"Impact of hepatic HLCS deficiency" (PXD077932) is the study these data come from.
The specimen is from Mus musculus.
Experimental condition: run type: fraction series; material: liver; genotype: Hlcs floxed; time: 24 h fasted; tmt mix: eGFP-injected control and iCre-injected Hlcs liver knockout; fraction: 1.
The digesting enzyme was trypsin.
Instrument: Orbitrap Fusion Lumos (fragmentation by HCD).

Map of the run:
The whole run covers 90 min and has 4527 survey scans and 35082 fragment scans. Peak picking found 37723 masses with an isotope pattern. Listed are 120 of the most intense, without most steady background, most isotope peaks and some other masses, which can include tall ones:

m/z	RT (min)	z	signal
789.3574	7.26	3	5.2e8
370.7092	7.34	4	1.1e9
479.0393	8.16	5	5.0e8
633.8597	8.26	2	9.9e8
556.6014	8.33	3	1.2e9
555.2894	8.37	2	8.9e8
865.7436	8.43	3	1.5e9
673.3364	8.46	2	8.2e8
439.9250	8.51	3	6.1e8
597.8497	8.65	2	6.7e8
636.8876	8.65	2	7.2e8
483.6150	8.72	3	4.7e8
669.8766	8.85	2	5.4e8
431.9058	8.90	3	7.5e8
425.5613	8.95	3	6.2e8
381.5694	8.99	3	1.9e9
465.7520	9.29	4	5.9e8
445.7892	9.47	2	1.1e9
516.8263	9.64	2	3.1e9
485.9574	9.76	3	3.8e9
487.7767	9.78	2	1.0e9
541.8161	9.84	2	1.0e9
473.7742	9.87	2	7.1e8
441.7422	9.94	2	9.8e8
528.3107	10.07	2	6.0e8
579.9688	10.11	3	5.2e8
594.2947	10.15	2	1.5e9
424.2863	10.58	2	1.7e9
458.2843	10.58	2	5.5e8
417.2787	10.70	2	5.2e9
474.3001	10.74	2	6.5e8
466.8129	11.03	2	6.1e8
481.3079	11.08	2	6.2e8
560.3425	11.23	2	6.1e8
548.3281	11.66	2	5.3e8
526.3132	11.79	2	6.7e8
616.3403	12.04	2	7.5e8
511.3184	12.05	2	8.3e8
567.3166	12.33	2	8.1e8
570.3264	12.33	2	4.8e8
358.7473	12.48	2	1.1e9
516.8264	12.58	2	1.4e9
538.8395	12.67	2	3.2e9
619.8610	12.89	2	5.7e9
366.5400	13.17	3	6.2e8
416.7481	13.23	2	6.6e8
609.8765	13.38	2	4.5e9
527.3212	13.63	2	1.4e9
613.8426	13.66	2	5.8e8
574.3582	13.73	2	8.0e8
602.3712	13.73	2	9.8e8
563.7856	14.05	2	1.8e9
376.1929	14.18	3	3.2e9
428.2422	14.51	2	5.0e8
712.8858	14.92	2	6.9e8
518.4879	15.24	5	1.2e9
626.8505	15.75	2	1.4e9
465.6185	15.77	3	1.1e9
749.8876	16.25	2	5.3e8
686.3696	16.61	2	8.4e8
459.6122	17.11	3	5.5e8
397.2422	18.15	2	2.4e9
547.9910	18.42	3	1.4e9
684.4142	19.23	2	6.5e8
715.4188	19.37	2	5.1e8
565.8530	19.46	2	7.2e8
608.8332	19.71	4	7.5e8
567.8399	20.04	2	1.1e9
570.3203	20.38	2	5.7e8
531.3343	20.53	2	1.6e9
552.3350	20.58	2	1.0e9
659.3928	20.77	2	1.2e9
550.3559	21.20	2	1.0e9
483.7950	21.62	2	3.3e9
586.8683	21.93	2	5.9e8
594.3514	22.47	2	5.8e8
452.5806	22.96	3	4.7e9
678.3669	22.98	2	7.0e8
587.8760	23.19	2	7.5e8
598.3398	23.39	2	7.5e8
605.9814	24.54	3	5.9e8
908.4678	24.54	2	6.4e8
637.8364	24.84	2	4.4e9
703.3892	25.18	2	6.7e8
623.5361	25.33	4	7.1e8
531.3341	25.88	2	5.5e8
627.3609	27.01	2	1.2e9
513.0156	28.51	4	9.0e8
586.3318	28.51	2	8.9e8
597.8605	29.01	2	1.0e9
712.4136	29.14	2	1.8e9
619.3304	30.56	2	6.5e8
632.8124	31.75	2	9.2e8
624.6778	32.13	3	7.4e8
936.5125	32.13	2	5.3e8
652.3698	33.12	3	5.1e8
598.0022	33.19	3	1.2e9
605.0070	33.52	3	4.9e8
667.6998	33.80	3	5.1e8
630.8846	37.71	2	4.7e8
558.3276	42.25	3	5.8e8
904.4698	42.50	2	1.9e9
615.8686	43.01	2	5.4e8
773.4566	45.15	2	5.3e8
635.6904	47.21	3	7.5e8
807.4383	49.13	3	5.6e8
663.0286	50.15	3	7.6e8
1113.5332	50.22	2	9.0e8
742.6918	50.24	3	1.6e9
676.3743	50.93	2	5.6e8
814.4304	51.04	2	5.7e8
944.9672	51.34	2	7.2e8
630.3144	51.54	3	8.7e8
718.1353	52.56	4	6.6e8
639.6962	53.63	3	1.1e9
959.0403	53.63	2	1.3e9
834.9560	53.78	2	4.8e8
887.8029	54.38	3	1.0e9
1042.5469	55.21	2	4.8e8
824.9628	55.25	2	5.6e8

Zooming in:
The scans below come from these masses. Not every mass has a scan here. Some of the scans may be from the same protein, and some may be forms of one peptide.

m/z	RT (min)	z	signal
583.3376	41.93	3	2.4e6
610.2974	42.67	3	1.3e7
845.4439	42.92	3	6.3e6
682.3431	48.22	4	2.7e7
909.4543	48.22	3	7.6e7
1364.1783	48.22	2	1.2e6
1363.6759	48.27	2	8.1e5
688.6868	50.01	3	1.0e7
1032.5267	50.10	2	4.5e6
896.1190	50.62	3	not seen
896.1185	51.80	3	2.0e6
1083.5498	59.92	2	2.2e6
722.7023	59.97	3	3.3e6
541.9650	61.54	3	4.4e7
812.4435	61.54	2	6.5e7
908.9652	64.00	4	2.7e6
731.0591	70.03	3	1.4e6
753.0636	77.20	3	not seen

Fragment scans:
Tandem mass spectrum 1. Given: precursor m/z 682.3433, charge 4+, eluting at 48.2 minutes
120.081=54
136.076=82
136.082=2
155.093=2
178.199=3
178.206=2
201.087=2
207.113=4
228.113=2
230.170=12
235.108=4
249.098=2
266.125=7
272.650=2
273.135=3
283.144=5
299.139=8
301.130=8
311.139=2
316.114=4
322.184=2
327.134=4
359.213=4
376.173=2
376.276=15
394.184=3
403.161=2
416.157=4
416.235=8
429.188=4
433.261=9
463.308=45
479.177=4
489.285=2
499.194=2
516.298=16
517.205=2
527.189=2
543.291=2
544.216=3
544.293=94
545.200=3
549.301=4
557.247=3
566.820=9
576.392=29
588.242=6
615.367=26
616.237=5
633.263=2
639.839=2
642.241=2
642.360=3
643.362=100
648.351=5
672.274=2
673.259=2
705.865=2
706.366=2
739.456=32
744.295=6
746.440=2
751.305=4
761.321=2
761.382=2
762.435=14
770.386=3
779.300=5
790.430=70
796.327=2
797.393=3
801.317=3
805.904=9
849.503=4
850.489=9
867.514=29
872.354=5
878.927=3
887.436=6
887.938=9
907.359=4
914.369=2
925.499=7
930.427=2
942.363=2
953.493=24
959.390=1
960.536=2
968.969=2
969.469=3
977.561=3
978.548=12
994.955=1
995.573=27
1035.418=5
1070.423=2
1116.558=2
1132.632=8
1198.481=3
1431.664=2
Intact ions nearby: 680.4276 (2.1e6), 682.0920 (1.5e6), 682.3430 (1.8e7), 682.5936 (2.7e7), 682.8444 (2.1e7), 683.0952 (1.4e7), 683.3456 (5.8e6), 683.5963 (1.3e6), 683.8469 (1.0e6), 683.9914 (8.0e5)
Top candidate: [TMT6plex]-EGQVFYYAEDYHQQYLSK[TMT6plex]
How sure: secure
Source protein: Mitochondrial peptide methionine sulfoxide reductase (Msra, Q9D6Y7)
Fragment assignments: {"643.36": "b4", "544.29": "b3", "136.08": "imm(Y)", "790.43": "b5", "120.08": "imm(F)", "463.31": "y2", "739.46": "y4", "576.39": "y3", "867.51": "y5", "995.57": "y6", "615.37": "a4", "953.49": "b6", "516.30": "a3", "376.28": "y1", "762.44": "a5", "230.17": "whole tag", "978.55": "y6-NH3", "566.82": "y7++", "805.90": "y11++", "850.49": "y5-NH3", "887.94": "y12++ isotope", "299.14": "int. YY-CO", "416.24": "b2", "1132.63": "y7", "301.13": "int. YH", "925.50": "a6", "266.13": "int. HQ", "887.44": "y12++", "283.14": "int. FY-CO", "648.35": "y8++", "316.11": "int. AED", "359.21": "b1", "207.11": "int. YA-CO", "429.19": "int. YHQ", "849.50": "y5-H2O", "235.11": "int. YA", "479.18": "int. YAED", "327.13": "int. YY", "416.16": "int. DYH", "977.56": "y6-H2O", "969.47": "y13++ isotope", "557.25": "int. YHQQ", "797.39": "y11-NH3++", "878.93": "y12-NH3++", "770.39": "y10++", "273.14": "int. YH-CO", "544.22": "int. DYHQ", "394.18": "int. HQQ", "545.20": "int. EDYH", "1431.66": "b10", "761.38": "y10-H2O++", "968.97": "y13++", "706.37": "y9++ isotope", "705.87": "y9++", "639.84": "y8-NH3++", "1116.56": "b7", "201.09": "int. AE", "930.43": "b13++", "489.29": "y6-H2O++", "311.14": "int. FY"}

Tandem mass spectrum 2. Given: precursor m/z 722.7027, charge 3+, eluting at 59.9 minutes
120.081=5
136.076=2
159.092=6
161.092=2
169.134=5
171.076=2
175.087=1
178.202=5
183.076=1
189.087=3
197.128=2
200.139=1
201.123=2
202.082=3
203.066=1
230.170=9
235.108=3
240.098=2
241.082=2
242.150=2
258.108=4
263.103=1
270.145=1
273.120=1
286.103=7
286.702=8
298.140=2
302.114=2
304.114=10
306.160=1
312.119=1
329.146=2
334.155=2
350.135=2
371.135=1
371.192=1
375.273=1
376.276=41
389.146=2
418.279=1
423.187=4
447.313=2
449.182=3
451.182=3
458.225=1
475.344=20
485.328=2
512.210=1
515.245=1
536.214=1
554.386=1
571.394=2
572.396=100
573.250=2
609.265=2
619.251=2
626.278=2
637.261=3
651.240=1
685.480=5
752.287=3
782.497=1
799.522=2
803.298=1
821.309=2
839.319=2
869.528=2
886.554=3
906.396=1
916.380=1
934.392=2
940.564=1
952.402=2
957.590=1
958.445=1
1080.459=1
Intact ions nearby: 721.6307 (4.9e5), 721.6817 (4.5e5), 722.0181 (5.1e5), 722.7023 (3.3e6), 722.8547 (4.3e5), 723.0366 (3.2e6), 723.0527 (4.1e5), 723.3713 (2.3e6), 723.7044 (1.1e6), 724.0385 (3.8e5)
Top candidate: TSDFWDSLQEASNLPVK[TMT6plex]
How sure: secure
Source protein: Glutamyl aminopeptidase (Enpep, P16406)
Fragment assignments: {"572.40": "y3", "376.28": "y1", "475.34": "y2", "304.11": "b3", "230.17": "whole tag", "286.70": "y3++", "286.10": "b3-H2O", "159.09": "imm(W)", "169.13": "int. PV-CO", "120.08": "imm(F)", "685.48": "y4", "423.19": "a4", "258.11": "int. QE", "202.08": "int. SN", "637.26": "b5", "451.18": "b4", "235.11": "int. DF-CO", "886.55": "y6", "449.18": "int. DFW", "189.09": "b2", "752.29": "b6", "161.09": "a2", "839.32": "b7", "329.15": "int. QEA", "171.08": "b2-H2O", "934.39": "b8-H2O", "242.15": "int. LQ", "799.52": "y5", "334.16": "int. FW", "821.31": "b7-H2O", "952.40": "b8", "389.15": "int. WDS", "869.53": "y6-NH3", "609.27": "a5", "619.25": "b5-H2O", "240.10": "int. QE-H2O", "197.13": "int. PV", "302.11": "int. WD", "350.14": "int. SDF", "201.12": "int. SL", "306.16": "int. FW-CO", "536.21": "int. SDFW", "554.39": "y3-H2O", "1080.46": "b9", "782.50": "y5-NH3", "371.14": "int. WDS-H2O", "371.19": "int. LQE", "957.59": "y7", "458.23": "int. SLQE", "203.07": "int. SD", "263.10": "int. DF", "940.56": "y7-NH3", "273.12": "int. ASN"}

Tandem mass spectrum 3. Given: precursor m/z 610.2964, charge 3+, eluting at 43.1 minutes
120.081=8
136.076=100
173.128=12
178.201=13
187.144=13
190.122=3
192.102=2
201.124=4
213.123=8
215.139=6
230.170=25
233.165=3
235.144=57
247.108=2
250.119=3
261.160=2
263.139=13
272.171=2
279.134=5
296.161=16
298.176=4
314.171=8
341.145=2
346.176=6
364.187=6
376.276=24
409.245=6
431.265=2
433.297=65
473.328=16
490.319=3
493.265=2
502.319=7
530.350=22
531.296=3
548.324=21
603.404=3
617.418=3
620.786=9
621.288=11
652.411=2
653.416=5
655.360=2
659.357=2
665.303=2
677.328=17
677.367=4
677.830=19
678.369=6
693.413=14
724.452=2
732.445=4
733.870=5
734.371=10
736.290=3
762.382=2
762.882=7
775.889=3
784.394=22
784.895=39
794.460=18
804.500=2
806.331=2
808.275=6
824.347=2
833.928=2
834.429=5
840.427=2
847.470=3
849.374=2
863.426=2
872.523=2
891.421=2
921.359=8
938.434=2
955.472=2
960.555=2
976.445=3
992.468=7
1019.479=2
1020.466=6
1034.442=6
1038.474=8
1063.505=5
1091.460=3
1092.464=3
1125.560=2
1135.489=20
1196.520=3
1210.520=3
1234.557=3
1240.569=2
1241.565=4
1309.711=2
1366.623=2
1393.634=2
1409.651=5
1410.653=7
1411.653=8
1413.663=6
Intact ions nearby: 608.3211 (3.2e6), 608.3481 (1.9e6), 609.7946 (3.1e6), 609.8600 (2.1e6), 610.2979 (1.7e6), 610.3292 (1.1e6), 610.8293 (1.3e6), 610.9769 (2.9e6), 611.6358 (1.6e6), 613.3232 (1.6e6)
Top candidate: unidentified

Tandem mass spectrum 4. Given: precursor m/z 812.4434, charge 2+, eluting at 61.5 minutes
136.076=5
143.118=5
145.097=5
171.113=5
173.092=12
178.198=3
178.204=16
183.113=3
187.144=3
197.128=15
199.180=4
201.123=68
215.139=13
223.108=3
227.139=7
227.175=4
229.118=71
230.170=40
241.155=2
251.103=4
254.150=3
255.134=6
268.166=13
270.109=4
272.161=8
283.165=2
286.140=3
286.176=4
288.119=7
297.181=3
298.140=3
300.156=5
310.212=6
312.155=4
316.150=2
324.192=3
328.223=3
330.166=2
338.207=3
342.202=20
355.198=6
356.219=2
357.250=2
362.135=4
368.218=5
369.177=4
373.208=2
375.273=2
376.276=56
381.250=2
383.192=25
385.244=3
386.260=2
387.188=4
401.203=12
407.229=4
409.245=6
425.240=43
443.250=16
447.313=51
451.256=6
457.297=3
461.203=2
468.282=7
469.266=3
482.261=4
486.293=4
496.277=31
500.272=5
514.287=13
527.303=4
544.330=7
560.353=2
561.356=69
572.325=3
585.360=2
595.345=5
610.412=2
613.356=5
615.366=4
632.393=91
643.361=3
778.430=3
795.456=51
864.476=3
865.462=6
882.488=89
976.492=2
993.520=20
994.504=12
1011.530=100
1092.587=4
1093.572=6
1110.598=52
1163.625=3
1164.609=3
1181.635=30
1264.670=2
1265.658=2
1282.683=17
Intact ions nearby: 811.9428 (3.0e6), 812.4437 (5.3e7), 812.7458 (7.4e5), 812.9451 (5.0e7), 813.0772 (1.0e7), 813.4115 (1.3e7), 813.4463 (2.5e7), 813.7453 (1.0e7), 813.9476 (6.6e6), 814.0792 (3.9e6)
Top candidate: DLLTAVESYANAK[TMT6plex]
How sure: secure
Source protein: Kynurenine 3-monooxygenase (Kmo, Q91WN4)
Fragment assignments: {"1011.53": "y7", "632.39": "y4", "882.49": "y6", "229.12": "b2", "561.36": "y3", "201.12": "a2", "376.28": "y1", "1110.60": "y8", "447.31": "y2", "795.46": "y5", "425.24": "b4-H2O", "230.17": "whole tag", "496.28": "b5-H2O", "1181.64": "y9", "342.20": "b3", "993.52": "y7-H2O", "1282.68": "y10", "443.25": "b4", "197.13": "int. LT-H2O", "268.17": "int. LTA-H2O", "215.14": "int. LT", "514.29": "b5", "401.20": "int. TAVE", "994.50": "y7-NH3", "173.09": "int. TA", "272.16": "int. TAV", "544.33": "y3-NH3", "310.21": "int. LLT-H2O", "865.46": "y6-NH3", "1093.57": "y8-NH3", "136.08": "imm(Y)", "613.36": "b6", "171.11": "int. AV", "595.35": "b6-H2O", "145.10": "int. TA-CO", "300.16": "int. AVE", "143.12": "int. AV-CO", "227.18": "int. LL", "615.37": "y4-NH3", "199.18": "int. LL-CO", "387.19": "int. AVES", "1092.59": "y8-H2O", "251.10": "int. SY", "286.18": "int. LTA", "486.29": "a5", "864.48": "y6-H2O", "328.22": "int. LLT", "1164.61": "y9-NH3", "223.11": "int. SY-CO", "1163.63": "y9-H2O", "298.14": "int. VES-H2O", "324.19": "b3-H2O", "385.24": "int. LTAV", "187.14": "int. LT-CO", "778.43": "y5-NH3", "254.15": "int. TAV-H2O", "1265.66": "y10-NH3", "316.15": "int. VES", "1264.67": "y10-H2O", "585.36": "a6"}

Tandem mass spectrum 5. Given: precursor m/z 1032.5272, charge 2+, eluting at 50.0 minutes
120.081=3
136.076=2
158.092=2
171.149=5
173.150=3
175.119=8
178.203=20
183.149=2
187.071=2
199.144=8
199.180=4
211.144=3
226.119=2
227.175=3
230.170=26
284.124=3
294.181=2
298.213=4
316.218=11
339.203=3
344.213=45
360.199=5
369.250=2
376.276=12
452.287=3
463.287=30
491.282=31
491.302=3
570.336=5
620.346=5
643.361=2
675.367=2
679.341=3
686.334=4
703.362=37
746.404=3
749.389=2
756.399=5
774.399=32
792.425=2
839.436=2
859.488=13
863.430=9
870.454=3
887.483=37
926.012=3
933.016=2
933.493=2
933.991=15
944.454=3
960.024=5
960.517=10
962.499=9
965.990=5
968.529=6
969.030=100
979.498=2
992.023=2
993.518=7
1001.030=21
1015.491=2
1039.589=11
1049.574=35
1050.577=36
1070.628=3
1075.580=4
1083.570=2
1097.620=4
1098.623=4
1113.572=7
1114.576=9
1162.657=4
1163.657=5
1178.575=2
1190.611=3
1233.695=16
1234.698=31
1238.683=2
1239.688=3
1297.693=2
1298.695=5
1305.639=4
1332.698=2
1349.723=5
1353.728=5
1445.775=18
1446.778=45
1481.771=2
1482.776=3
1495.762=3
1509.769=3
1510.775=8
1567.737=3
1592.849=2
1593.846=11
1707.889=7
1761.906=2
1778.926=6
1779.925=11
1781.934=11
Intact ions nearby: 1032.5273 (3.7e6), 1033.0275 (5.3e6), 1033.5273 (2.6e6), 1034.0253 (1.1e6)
Top candidate: [TMT6plex]-NFPDAIPLM[Oxidation]GEQALM[Oxidation]R
How sure: probable
Source protein: Kynurenine 3-monooxygenase (Kmo, Q91WN4)
Fragment assignments: {"344.21": "b1", "703.36": "b4", "887.48": "b6", "774.40": "b5", "491.28": "b2", "463.29": "a2", "230.17": "whole tag", "859.49": "a6", "316.22": "a1", "1114.58": "y10-CH4SO isotope", "175.12": "y1", "1113.57": "y10-CH4SO", "570.34": "y5-CH4SO", "756.40": "y7-CH4SO", "1098.62": "b8 isotope", "1097.62": "b8", "686.33": "b4-NH3", "284.12": "int. PDA", "1509.77": "y14-CH4SO", "746.40": "a5", "870.45": "b6-NH3", "120.08": "imm(F)", "675.37": "a4", "1297.69": "y12-CH4SO", "158.09": "y1-NH3"}

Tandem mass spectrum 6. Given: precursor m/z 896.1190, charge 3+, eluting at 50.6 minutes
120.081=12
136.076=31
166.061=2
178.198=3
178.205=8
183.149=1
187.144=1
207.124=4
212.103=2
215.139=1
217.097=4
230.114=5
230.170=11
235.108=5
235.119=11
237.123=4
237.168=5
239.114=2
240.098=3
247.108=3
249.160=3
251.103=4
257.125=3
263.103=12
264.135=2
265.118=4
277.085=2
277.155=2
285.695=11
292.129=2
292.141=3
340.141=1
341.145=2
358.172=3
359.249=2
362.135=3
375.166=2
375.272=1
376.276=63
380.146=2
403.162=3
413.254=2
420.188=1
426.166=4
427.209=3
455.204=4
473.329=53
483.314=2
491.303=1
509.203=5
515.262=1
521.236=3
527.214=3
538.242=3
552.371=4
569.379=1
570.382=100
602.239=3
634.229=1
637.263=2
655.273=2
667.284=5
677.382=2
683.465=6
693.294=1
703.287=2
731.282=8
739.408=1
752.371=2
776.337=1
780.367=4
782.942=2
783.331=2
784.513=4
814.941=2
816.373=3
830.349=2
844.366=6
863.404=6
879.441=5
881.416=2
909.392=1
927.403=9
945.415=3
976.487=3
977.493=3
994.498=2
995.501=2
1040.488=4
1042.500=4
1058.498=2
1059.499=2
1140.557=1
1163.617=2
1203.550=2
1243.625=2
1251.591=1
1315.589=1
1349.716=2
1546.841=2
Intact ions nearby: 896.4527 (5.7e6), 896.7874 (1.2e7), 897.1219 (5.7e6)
Top candidate: FDYTQQYIPHGYM[Oxidation]ELTIPPK[TMT6plex]
How sure: probable
Source protein: Kynurenine 3-monooxygenase (Kmo, Q91WN4)
Fragment assignments: {"570.38": "y3", "376.28": "y1", "473.33": "y2", "136.08": "imm(Y)", "120.08": "imm(F)", "263.10": "b2", "230.17": "whole tag", "235.12": "int. PH", "285.70": "y3++", "731.28": "int. PHGYM[Oxidation]E", "683.47": "y4", "230.11": "int. TQ", "237.17": "y2++", "235.11": "a2", "509.20": "b4-H2O", "455.20": "int. PHGY", "426.17": "b3", "207.12": "int. PH-CO", "552.37": "y3-H2O", "784.51": "y5", "265.12": "int. YT", "237.12": "int. YT-CO", "362.14": "int. DYT-H2O", "521.24": "int. YTQQ", "257.13": "int. QQ", "249.16": "int. YI-CO", "247.11": "int. YT-H2O", "602.24": "int. PHGYM[Oxidation]", "292.14": "int. PHG", "527.21": "b4", "358.17": "int. TQQ", "292.13": "int. QY", "637.26": "b5-H2O", "783.33": "b6", "277.09": "int. M[Oxidation]E", "655.27": "b5", "277.16": "int. YI", "264.14": "int. QY-CO", "380.15": "int. DYT", "212.10": "int. TQ-H2O", "359.25": "y1-NH3", "187.14": "int. LT-CO", "215.14": "int. LT", "420.19": "int. QQY"}

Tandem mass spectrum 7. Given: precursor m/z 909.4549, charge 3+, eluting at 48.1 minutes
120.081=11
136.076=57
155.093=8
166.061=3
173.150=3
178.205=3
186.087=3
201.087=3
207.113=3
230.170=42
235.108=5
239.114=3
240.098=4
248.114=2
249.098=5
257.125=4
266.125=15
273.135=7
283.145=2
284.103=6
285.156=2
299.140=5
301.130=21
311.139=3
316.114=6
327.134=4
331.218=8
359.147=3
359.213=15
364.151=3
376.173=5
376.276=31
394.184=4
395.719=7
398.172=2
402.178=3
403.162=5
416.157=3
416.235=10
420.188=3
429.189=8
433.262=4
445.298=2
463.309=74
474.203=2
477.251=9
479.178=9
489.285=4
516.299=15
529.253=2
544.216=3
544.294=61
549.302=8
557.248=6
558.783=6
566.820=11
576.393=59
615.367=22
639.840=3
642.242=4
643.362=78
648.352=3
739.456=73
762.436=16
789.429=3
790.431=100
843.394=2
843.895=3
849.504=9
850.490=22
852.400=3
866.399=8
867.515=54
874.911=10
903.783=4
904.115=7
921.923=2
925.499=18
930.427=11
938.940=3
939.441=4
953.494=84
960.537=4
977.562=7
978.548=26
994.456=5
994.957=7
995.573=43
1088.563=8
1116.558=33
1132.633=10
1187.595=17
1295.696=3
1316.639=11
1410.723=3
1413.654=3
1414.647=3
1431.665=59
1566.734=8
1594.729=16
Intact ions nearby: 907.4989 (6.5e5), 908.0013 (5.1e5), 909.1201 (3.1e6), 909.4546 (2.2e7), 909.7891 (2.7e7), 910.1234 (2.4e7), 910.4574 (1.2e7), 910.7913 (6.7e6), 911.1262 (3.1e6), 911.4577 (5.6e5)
The same neutral mass as scan 1, at another charge and at about the same time. The peaks in common include that scan's y2, y3, y4, y5, y6, y7, y7++ and y8++.
Top candidate: [TMT6plex]-EGQVFYYAEDYHQQYLSK[TMT6plex]
How sure: secure
Source protein: Mitochondrial peptide methionine sulfoxide reductase (Msra, Q9D6Y7)
Fragment assignments: {"790.43": "b5", "953.49": "b6", "643.36": "b4", "463.31": "y2", "739.46": "y4", "544.29": "b3", "576.39": "y3", "1431.67": "b10", "136.08": "imm(Y)", "867.52": "y5", "995.57": "y6", "230.17": "whole tag", "1116.56": "b7", "376.28": "y1", "978.55": "y6-NH3", "850.49": "y5-NH3", "615.37": "a4", "301.13": "int. YH", "925.50": "a6", "1187.60": "b8", "1594.73": "b11", "762.44": "a5", "516.30": "a3", "266.13": "int. HQ", "359.21": "b1", "1316.64": "b9", "120.08": "imm(F)", "930.43": "b13++", "566.82": "y7++", "1132.63": "y7", "416.24": "b2", "479.18": "int. YAED", "849.50": "y5-H2O", "866.40": "b12++", "1088.56": "a7", "429.19": "int. YHQ", "331.22": "a1", "1566.73": "a11", "977.56": "y6-H2O", "273.14": "int. YH-CO", "994.96": "b14++ isotope", "904.12": "parent-NH3+++ isotope", "316.11": "int. AED", "557.25": "int. YHQQ", "235.11": "int. YA", "994.46": "b14++", "299.14": "int. YY-CO", "327.13": "int. YY", "257.13": "int. QQ", "394.18": "int. HQQ", "489.29": "y6-H2O++", "903.78": "parent-NH3+++", "1414.65": "b10-NH3", "201.09": "int. AE", "420.19": "int. QQY", "416.16": "int. DYH", "544.22": "int. DYHQ", "1295.70": "y8", "207.11": "int. YA-CO", "364.15": "int. YAE", "311.14": "int. FY", "639.84": "y8-NH3++", "186.09": "int. GQ", "1413.65": "b10-H2O", "1410.72": "y9", "648.35": "y8++", "285.16": "int. GQV", "398.17": "int. YYA", "921.92": "b13-NH3++", "445.30": "y2-H2O", "474.20": "int. FYY", "283.15": "int. FY-CO"}

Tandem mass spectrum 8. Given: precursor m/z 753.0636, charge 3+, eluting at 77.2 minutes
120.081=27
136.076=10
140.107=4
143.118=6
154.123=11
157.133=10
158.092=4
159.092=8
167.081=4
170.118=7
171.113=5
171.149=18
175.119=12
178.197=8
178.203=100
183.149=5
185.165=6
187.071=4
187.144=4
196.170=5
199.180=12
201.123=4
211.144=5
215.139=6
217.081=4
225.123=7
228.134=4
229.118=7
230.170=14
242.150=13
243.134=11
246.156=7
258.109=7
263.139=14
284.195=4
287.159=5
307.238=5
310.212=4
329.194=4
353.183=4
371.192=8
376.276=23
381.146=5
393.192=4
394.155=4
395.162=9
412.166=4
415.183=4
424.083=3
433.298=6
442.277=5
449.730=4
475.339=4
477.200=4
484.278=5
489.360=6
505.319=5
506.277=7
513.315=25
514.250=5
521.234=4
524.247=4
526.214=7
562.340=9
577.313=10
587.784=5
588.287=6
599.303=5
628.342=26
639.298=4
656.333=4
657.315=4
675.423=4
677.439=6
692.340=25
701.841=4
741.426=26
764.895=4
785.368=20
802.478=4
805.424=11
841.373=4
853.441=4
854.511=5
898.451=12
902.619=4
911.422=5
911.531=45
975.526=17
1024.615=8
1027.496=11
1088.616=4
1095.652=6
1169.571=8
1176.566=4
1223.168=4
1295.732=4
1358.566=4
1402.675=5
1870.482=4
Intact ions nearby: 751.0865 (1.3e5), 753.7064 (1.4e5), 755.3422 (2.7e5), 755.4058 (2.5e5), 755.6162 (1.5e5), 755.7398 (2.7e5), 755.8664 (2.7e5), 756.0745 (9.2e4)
Top candidate: LQELDGELEAALGLLDAIM[Oxidation]AR
How sure: secure
Source protein: Stalled ribosome sensor GCN1 (Gcn1, E9PVA8)
Fragment assignments: {"911.53": "y9-CH4SO", "628.34": "y6-CH4SO", "741.43": "y7-CH4SO", "513.32": "y5-CH4SO", "692.34": "y6", "785.37": "b7", "975.53": "y9", "242.15": "b2", "175.12": "y1", "898.45": "b8", "805.42": "y7", "1027.50": "b9", "577.31": "y5", "1024.62": "y10-CH4SO", "1169.57": "b11", "371.19": "b3", "506.28": "y4", "246.16": "y2", "225.12": "b2-NH3", "1095.65": "y11-CH4SO", "484.28": "b4", "854.51": "y8-CH4SO", "599.30": "b5", "442.28": "y4-CH4SO", "415.18": "int. ELDG", "329.19": "y3-CH4SO", "1088.62": "y10", "1295.73": "y13-CH4SO", "393.19": "y3", "353.18": "b3-H2O", "639.30": "b6-NH3", "158.09": "y1-NH3", "284.20": "int. LGL"}

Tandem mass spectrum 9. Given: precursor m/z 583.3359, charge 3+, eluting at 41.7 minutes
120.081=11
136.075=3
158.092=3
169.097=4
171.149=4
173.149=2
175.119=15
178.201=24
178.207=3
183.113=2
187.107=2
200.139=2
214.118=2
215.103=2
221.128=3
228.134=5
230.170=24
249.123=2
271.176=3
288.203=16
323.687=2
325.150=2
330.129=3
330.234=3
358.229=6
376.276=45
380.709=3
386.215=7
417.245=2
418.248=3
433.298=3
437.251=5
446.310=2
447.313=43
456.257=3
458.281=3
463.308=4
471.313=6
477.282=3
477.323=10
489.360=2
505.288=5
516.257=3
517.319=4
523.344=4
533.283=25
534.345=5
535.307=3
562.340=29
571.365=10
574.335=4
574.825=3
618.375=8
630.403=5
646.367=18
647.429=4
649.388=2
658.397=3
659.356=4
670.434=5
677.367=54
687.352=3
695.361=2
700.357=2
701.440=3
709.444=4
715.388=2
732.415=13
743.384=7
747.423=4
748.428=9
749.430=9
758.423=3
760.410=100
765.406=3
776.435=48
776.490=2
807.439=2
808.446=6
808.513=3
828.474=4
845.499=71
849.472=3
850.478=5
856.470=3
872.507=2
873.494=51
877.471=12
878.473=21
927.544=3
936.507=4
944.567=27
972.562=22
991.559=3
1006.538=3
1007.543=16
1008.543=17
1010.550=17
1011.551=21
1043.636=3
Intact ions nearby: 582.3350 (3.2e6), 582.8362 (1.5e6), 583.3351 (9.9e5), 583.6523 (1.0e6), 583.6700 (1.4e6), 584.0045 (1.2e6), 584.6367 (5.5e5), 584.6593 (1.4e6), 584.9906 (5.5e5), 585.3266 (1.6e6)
Top candidate: RTQFLNIVVDDAK[TMT6plex]
How sure: secure
Source protein: Interferon gamma inducible protein 47 (Ifi47, Q99M59)
Fragment assignments: {"760.41": "b6", "845.50": "a7", "677.37": "y4", "873.49": "b7", "776.44": "y5", "376.28": "y1", "447.31": "y2", "562.34": "y3", "944.57": "a8", "533.28": "b4", "230.17": "whole tag", "972.56": "b8", "646.37": "b5", "732.42": "a6", "120.08": "imm(F)", "618.38": "a5", "386.22": "b3", "743.38": "b6-NH3", "437.25": "b7++", "228.13": "int. LN", "505.29": "a4", "659.36": "y4-H2O", "330.13": "int. VDD", "380.71": "b6++", "758.42": "y5-H2O", "516.26": "b4-NH3", "856.47": "b7-NH3", "215.10": "int. VD", "187.11": "int. VD-CO", "200.14": "int. LN-CO", "323.69": "b5++"}

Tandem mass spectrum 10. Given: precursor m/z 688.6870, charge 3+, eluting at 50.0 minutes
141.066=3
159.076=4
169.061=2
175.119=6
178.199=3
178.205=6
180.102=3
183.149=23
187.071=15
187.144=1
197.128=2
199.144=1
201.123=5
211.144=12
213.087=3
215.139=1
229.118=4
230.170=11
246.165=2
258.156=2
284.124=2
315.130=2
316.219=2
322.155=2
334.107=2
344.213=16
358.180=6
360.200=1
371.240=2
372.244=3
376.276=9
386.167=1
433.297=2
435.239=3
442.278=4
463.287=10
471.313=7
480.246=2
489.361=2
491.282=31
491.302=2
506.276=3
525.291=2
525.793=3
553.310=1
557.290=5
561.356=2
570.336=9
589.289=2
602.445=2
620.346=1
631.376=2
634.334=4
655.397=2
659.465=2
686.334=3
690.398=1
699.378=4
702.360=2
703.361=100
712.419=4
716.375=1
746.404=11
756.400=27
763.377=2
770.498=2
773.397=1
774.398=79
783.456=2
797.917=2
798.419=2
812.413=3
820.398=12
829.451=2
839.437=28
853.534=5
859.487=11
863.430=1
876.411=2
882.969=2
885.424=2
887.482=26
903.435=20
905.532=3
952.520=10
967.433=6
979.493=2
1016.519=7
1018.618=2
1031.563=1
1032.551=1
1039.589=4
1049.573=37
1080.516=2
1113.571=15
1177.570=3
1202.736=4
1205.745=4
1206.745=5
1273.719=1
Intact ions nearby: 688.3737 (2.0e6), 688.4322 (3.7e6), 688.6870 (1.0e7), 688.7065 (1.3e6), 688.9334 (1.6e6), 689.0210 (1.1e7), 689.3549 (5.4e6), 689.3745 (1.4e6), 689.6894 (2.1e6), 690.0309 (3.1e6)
The same neutral mass as scan 5, in a different charge state and at about the same time. The peaks in common include that scan's b1, b2, b4, b5, b6 and y1.
Top candidate: [TMT6plex]-NFPDAIPLM[Oxidation]GEQALM[Oxidation]R
How sure: secure
Source protein: Kynurenine 3-monooxygenase (Kmo, Q91WN4)
Fragment assignments: {"703.36": "b4", "774.40": "b5", "491.28": "b2", "756.40": "y7-CH4SO", "887.48": "b6", "183.15": "int. IP-CO", "903.44": "y8-CH4SO", "344.21": "b1", "187.07": "int. DA", "1113.57": "y10-CH4SO", "820.40": "y7", "211.14": "int. IP", "746.40": "a5", "859.49": "a6", "230.17": "whole tag", "463.29": "a2", "570.34": "y5-CH4SO", "1016.52": "y9-CH4SO", "967.43": "y8", "358.18": "int. PLM[Oxidation]", "175.12": "y1", "557.29": "y10-CH4SO++", "634.33": "y5", "159.08": "int. DA-CO", "442.28": "y4-CH4SO", "699.38": "y6-CH4SO", "213.09": "int. PD", "1177.57": "y10", "686.33": "b4-NH3", "506.28": "y4", "435.24": "y3", "589.29": "y10++", "322.16": "y2", "258.16": "y2-CH4SO", "371.24": "y3-CH4SO", "316.22": "a1", "284.12": "int. PDA", "1080.52": "y9", "763.38": "y6", "334.11": "int. M[Oxidation]GE", "315.13": "int. GEQ", "386.17": "int. GEQA"}

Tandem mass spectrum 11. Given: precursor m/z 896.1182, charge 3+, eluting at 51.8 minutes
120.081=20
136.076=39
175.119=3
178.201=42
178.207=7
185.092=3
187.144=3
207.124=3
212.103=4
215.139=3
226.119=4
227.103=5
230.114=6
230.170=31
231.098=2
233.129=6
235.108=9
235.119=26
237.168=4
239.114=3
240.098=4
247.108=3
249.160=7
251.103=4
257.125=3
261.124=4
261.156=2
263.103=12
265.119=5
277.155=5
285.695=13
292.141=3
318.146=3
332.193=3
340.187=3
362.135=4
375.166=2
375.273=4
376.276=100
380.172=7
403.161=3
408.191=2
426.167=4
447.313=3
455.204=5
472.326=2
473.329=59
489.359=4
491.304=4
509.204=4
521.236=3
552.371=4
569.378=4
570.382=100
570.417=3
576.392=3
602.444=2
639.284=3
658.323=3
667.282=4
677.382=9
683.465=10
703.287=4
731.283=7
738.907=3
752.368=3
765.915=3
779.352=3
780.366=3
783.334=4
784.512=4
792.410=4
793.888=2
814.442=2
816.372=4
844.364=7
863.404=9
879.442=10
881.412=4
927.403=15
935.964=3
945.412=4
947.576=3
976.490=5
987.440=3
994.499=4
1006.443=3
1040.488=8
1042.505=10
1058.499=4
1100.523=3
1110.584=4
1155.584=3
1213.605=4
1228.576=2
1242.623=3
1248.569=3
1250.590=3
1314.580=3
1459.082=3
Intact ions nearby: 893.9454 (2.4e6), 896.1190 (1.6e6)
Same precursor as scan 6. Shared peaks include scan 6's b6, y1, y2, y2++, y3, y3++, y4 and y5.
Top candidate: FDYTQQYIPHGYM[Oxidation]ELTIPPK[TMT6plex]
How sure: secure
Source protein: Kynurenine 3-monooxygenase (Kmo, Q91WN4)
Fragment assignments: {"376.28": "y1", "570.38": "y3", "473.33": "y2", "136.08": "imm(Y)", "230.17": "whole tag", "235.12": "int. PH", "120.08": "imm(F)", "285.70": "y3++", "263.10": "b2", "683.47": "y4", "235.11": "a2", "731.28": "int. PHGYM[Oxidation]E", "249.16": "int. YI-CO", "230.11": "int. TQ", "265.12": "int. YT", "277.16": "int. YI", "455.20": "int. PHGY", "552.37": "y3-H2O", "509.20": "b4-H2O", "784.51": "y5", "426.17": "b3", "212.10": "int. TQ-H2O", "783.33": "b6", "237.17": "y2++", "292.14": "int. PHG", "207.12": "int. PH-CO", "257.13": "int. QQ", "521.24": "int. YTQQ", "247.11": "int. YT-H2O", "215.14": "int. LT", "765.92": "y11++", "187.14": "int. LT-CO", "814.44": "y12++"}

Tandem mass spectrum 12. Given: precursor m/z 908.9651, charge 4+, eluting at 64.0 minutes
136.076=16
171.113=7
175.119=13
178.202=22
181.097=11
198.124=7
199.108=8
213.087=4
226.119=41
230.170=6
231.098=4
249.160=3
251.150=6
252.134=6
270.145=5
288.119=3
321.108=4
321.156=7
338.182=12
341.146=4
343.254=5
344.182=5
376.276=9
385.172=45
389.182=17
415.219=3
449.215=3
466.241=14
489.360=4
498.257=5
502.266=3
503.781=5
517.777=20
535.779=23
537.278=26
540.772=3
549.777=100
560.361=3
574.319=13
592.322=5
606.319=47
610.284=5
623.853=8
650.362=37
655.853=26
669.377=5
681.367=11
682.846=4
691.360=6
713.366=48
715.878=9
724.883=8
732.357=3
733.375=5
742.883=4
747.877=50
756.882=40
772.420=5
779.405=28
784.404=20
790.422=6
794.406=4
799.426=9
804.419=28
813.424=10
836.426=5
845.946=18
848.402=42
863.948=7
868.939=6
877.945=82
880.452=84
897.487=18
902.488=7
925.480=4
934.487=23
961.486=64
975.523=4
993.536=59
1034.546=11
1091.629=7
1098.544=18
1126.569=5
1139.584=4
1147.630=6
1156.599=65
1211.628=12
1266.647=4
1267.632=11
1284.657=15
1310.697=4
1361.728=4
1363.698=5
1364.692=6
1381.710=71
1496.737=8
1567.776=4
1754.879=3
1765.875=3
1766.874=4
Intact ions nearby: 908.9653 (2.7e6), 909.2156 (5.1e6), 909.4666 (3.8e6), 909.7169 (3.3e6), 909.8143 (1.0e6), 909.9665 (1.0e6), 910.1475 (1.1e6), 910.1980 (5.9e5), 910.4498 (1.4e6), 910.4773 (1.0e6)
Top candidate: [TMT6plex]-LM[Oxidation]QDDLHIVDSLELPTADPQYLTELAQYR
How sure: secure
Source protein: Large ribosomal subunit protein uL4m (Mrpl4, Q9DCU6)
Fragment assignments: {"549.78": "b7++", "880.45": "y7", "877.95": "b13++", "1381.71": "y11", "1156.60": "y9", "961.49": "b6", "993.54": "y8", "747.88": "b11-H2O++", "713.37": "b10++", "606.32": "b8++", "385.17": "int. PTAD", "848.40": "b5", "226.12": "int. PQ", "756.88": "b11++", "650.36": "y5", "779.41": "y6", "804.42": "b12-H2O++", "655.85": "b9++", "537.28": "y4", "934.49": "b14++", "784.40": "b5-CH4SO", "1098.54": "b7", "897.49": "b6-CH4SO", "389.18": "int. PQY", "136.08": "imm(Y)", "1284.66": "y10", "466.24": "y3", "175.12": "y1", "338.18": "y2", "1211.63": "b8", "181.10": "int. PT-H2O", "1267.63": "y10-NH3", "1034.55": "b7-CH4SO", "813.42": "b12++", "1496.74": "y12", "199.11": "int. PT", "171.11": "int. PT-CO", "321.16": "y2-NH3", "198.12": "int. PQ-CO", "230.17": "whole tag", "251.15": "int. LH", "691.36": "y11++", "252.13": "int. PTA-H2O", "1364.69": "y11-NH3", "868.94": "b13-H2O++", "1147.63": "b8-CH4SO", "610.28": "int. PTADPQ", "343.25": "b1", "733.38": "b4", "270.15": "int. PTA", "1126.57": "b18++", "669.38": "b4-CH4SO", "344.18": "int. LTE", "1363.70": "y11-H2O", "341.15": "int. DPQ", "231.10": "int. TE", "1310.70": "b9", "925.48": "b14-H2O++", "1567.78": "y13", "1266.65": "y10-H2O", "1766.87": "y15 isotope", "975.52": "y8-H2O", "1361.73": "b10-CH4SO", "213.09": "int. DP", "682.85": "y11-NH3++", "540.77": "b7-H2O++", "1754.88": "b13", "449.22": "y3-NH3", "502.27": "int. PQYL", "415.22": "int. IVDS", "1765.88": "y15", "732.36": "int. PQYLTE", "288.12": "int. TAD"}

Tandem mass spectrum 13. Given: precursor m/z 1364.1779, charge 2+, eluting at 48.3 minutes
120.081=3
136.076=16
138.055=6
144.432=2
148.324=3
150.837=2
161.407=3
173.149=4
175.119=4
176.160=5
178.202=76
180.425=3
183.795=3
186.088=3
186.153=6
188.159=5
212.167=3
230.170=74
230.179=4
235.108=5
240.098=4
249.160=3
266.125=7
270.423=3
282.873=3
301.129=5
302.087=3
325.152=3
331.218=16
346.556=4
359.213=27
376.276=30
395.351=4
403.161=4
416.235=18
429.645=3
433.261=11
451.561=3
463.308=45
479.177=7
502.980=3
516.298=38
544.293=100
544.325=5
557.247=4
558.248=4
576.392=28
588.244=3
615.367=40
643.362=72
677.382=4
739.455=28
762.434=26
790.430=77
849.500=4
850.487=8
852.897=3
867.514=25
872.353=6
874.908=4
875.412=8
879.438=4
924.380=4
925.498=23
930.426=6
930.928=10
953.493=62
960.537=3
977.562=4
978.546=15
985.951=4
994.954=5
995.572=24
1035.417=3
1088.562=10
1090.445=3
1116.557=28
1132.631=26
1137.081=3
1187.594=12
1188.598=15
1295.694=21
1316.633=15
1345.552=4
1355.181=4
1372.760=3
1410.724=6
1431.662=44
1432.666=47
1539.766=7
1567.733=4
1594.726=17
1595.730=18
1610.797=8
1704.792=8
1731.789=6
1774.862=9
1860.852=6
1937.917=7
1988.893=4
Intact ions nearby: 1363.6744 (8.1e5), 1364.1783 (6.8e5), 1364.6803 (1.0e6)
Top candidate: [TMT6plex]-EGQVFYYAEDYHQQYLSK[TMT6plex] with an M+1 precursor
How sure: secure
Source protein: Mitochondrial peptide methionine sulfoxide reductase (Msra, Q9D6Y7)
Fragment assignments: {"544.29": "b3", "790.43": "b5", "230.17": "whole tag", "643.36": "b4", "953.49": "b6", "1432.67": "b10 isotope", "463.31": "y2", "1431.66": "b10", "615.37": "a4", "516.30": "a3", "376.28": "y1", "1116.56": "b7", "576.39": "y3", "739.46": "y4", "359.21": "b1", "762.43": "a5", "1132.63": "y7", "867.51": "y5", "995.57": "y6", "925.50": "a6", "1295.69": "y8", "416.24": "b2", "1595.73": "b11 isotope", "1594.73": "b11", "136.08": "imm(Y)", "331.22": "a1", "978.55": "y6-NH3", "1316.63": "b9", "1188.60": "b8 isotope", "1187.59": "b8", "1088.56": "a7", "930.93": "b13++ isotope", "850.49": "y5-NH3", "1610.80": "y11", "479.18": "int. YAED", "266.13": "int. HQ", "1539.77": "y10", "930.43": "b13++", "1731.79": "b12", "1410.72": "y9", "235.11": "int. YA", "301.13": "int. YH", "977.56": "y6-H2O", "849.50": "y5-H2O", "558.25": "int. YHQQ isotope", "985.95": "b14-NH3++", "557.25": "int. YHQQ", "186.09": "int. GQ", "120.08": "imm(F)"}

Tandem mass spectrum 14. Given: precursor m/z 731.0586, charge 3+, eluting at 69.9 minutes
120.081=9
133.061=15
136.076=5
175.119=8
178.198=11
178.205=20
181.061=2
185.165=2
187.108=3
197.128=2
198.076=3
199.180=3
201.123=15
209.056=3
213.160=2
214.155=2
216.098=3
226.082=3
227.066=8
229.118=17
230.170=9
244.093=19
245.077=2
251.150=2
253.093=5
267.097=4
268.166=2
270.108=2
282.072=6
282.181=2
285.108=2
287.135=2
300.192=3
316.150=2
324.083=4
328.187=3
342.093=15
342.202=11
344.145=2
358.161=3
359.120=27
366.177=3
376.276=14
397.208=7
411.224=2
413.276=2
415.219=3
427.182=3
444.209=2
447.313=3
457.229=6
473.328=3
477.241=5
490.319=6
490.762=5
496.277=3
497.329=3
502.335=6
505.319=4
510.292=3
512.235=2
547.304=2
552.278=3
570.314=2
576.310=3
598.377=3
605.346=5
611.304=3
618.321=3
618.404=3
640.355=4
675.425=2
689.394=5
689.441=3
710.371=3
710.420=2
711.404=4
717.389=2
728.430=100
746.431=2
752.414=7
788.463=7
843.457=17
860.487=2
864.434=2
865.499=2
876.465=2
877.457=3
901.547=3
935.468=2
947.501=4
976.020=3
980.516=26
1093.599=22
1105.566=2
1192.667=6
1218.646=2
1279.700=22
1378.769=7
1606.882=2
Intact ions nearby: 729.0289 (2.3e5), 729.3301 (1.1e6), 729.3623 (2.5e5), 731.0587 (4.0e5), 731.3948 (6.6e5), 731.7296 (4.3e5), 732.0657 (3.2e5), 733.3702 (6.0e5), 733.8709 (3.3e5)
Top candidate: DQDILDLVSVLHDPETLLR
How sure: secure
Source protein: Porphobilinogen deaminase (Hmbs, P22907)
Fragment assignments: {"728.43": "y6", "359.12": "b3", "980.52": "y8", "1093.60": "y9", "1279.70": "y11", "244.09": "b2", "843.46": "y7", "229.12": "int. DI", "342.09": "b3-NH3", "201.12": "int. DI-CO", "342.20": "int. DIL", "175.12": "y1", "227.07": "b2-NH3", "1378.77": "y12", "1192.67": "y10", "457.23": "int. DILD", "502.34": "y4", "253.09": "int. HD", "490.76": "y8++", "711.40": "y6-NH3", "640.36": "y11++", "226.08": "b2-H2O", "366.18": "int. LHD", "216.10": "a2", "187.11": "int. VS", "328.19": "int. DLV", "415.22": "int. DLVS", "300.19": "int. LVS", "251.15": "int. LH", "710.42": "y6-H2O", "1606.88": "y14", "185.17": "int. LV-CO", "282.18": "int. LVS-H2O", "746.43": "y13++", "547.30": "y9++", "213.16": "int. LV", "860.49": "y15++"}

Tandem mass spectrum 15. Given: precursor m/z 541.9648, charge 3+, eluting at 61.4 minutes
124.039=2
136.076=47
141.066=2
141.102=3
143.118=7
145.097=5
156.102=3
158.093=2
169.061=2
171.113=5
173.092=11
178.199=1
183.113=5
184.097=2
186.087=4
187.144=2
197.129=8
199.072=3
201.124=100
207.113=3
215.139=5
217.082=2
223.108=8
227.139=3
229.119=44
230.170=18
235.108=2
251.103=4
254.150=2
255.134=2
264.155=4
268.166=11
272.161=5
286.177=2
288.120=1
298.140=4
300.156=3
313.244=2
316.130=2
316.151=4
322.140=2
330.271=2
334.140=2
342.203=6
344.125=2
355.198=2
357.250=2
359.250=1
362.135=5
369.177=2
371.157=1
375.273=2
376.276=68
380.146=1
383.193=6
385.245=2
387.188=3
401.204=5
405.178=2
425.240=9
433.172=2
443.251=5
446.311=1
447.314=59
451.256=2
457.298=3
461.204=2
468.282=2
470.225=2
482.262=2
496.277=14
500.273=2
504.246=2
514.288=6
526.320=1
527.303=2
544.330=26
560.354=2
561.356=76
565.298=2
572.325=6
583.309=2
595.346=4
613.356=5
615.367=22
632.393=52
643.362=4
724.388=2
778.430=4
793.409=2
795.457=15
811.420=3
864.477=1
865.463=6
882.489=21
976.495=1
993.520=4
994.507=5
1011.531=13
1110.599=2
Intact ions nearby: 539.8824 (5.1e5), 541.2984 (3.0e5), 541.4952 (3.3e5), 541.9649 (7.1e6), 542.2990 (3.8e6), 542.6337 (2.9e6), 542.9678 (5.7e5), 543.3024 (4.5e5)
Same neutral mass as scan 4, in a different charge state and at about the same time. Recurring here: scan 4's y1, y2, y3, y4, y5, y6, y7 and y8.
Top candidate: DLLTAVESYANAK[TMT6plex]
How sure: secure
Source protein: Kynurenine 3-monooxygenase (Kmo, Q91WN4)
Fragment assignments: {"201.12": "a2", "561.36": "y3", "376.28": "y1", "447.31": "y2", "632.39": "y4", "136.08": "imm(Y)", "229.12": "b2", "544.33": "y3-NH3", "615.37": "y4-NH3", "882.49": "y6", "230.17": "whole tag", "795.46": "y5", "496.28": "b5-H2O", "1011.53": "y7", "173.09": "int. TA", "268.17": "int. LTA-H2O", "425.24": "b4-H2O", "223.11": "int. SY-CO", "197.13": "int. LT-H2O", "143.12": "int. AV-CO", "342.20": "b3", "865.46": "y6-NH3", "514.29": "b5", "443.25": "b4", "272.16": "int. TAV", "145.10": "int. TA-CO", "171.11": "int. AV", "215.14": "int. LT", "994.51": "y7-NH3", "362.14": "int. ESY-H2O", "613.36": "b6", "401.20": "int. TAVE", "778.43": "y5-NH3", "595.35": "b6-H2O", "186.09": "int. AN", "251.10": "int. SY", "316.15": "int. VES", "298.14": "int. VES-H2O", "993.52": "y7-H2O", "300.16": "int. AVE", "199.07": "int. ES-H2O", "207.11": "int. YA-CO", "811.42": "b8-H2O", "387.19": "int. AVES", "158.09": "int. AN-CO", "187.14": "int. LT-CO", "286.18": "int. LTA", "724.39": "b7-H2O", "322.14": "int. SYA", "385.25": "int. LTAV", "254.15": "int. TAV-H2O", "235.11": "int. YA", "1110.60": "y8", "217.08": "int. ES", "864.48": "y6-H2O", "380.15": "int. ESY", "359.25": "y1-NH3"}

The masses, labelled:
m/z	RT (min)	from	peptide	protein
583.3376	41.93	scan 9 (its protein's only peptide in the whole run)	RTQFLNIVVDDAK[TMT6plex]	Ifi47 (rests on one peptide)
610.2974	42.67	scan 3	unknown	-
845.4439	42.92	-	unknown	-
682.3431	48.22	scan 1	[TMT6plex]-EGQVFYYAEDYHQQYLSK[TMT6plex]	Msra
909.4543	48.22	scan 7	[TMT6plex]-EGQVFYYAEDYHQQYLSK[TMT6plex]	Msra
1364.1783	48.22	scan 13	[TMT6plex]-EGQVFYYAEDYHQQYLSK[TMT6plex] with an M+1 precursor	Msra
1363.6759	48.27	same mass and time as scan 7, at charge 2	[TMT6plex]-EGQVFYYAEDYHQQYLSK[TMT6plex]	Msra
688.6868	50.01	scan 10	[TMT6plex]-NFPDAIPLM[Oxidation]GEQALM[Oxidation]R	Kmo
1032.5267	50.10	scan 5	[TMT6plex]-NFPDAIPLM[Oxidation]GEQALM[Oxidation]R	Kmo
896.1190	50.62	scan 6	FDYTQQYIPHGYM[Oxidation]ELTIPPK[TMT6plex]	Kmo
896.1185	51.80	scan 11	FDYTQQYIPHGYM[Oxidation]ELTIPPK[TMT6plex]	Kmo
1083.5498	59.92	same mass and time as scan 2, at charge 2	TSDFWDSLQEASNLPVK[TMT6plex]	Enpep
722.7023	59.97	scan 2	TSDFWDSLQEASNLPVK[TMT6plex]	Enpep
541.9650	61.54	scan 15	DLLTAVESYANAK[TMT6plex]	Kmo
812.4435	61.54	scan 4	DLLTAVESYANAK[TMT6plex]	Kmo
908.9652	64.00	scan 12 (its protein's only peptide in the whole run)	[TMT6plex]-LM[Oxidation]QDDLHIVDSLELPTADPQYLTELAQYR	Mrpl4 (rests on one peptide)
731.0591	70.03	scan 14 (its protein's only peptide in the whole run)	DQDILDLVSVLHDPETLLR	Hmbs (rests on one peptide)
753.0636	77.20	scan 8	LQELDGELEAALGLLDAIM[Oxidation]AR	Gcn1

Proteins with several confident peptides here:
- Scans 4, 5, 6, 10, 11 and 15: 3 peptides of Kynurenine 3-monooxygenase (Kmo, Q91WN4). These scans cover residues 117-129, 183-202 and 260-275 of its 479 residues.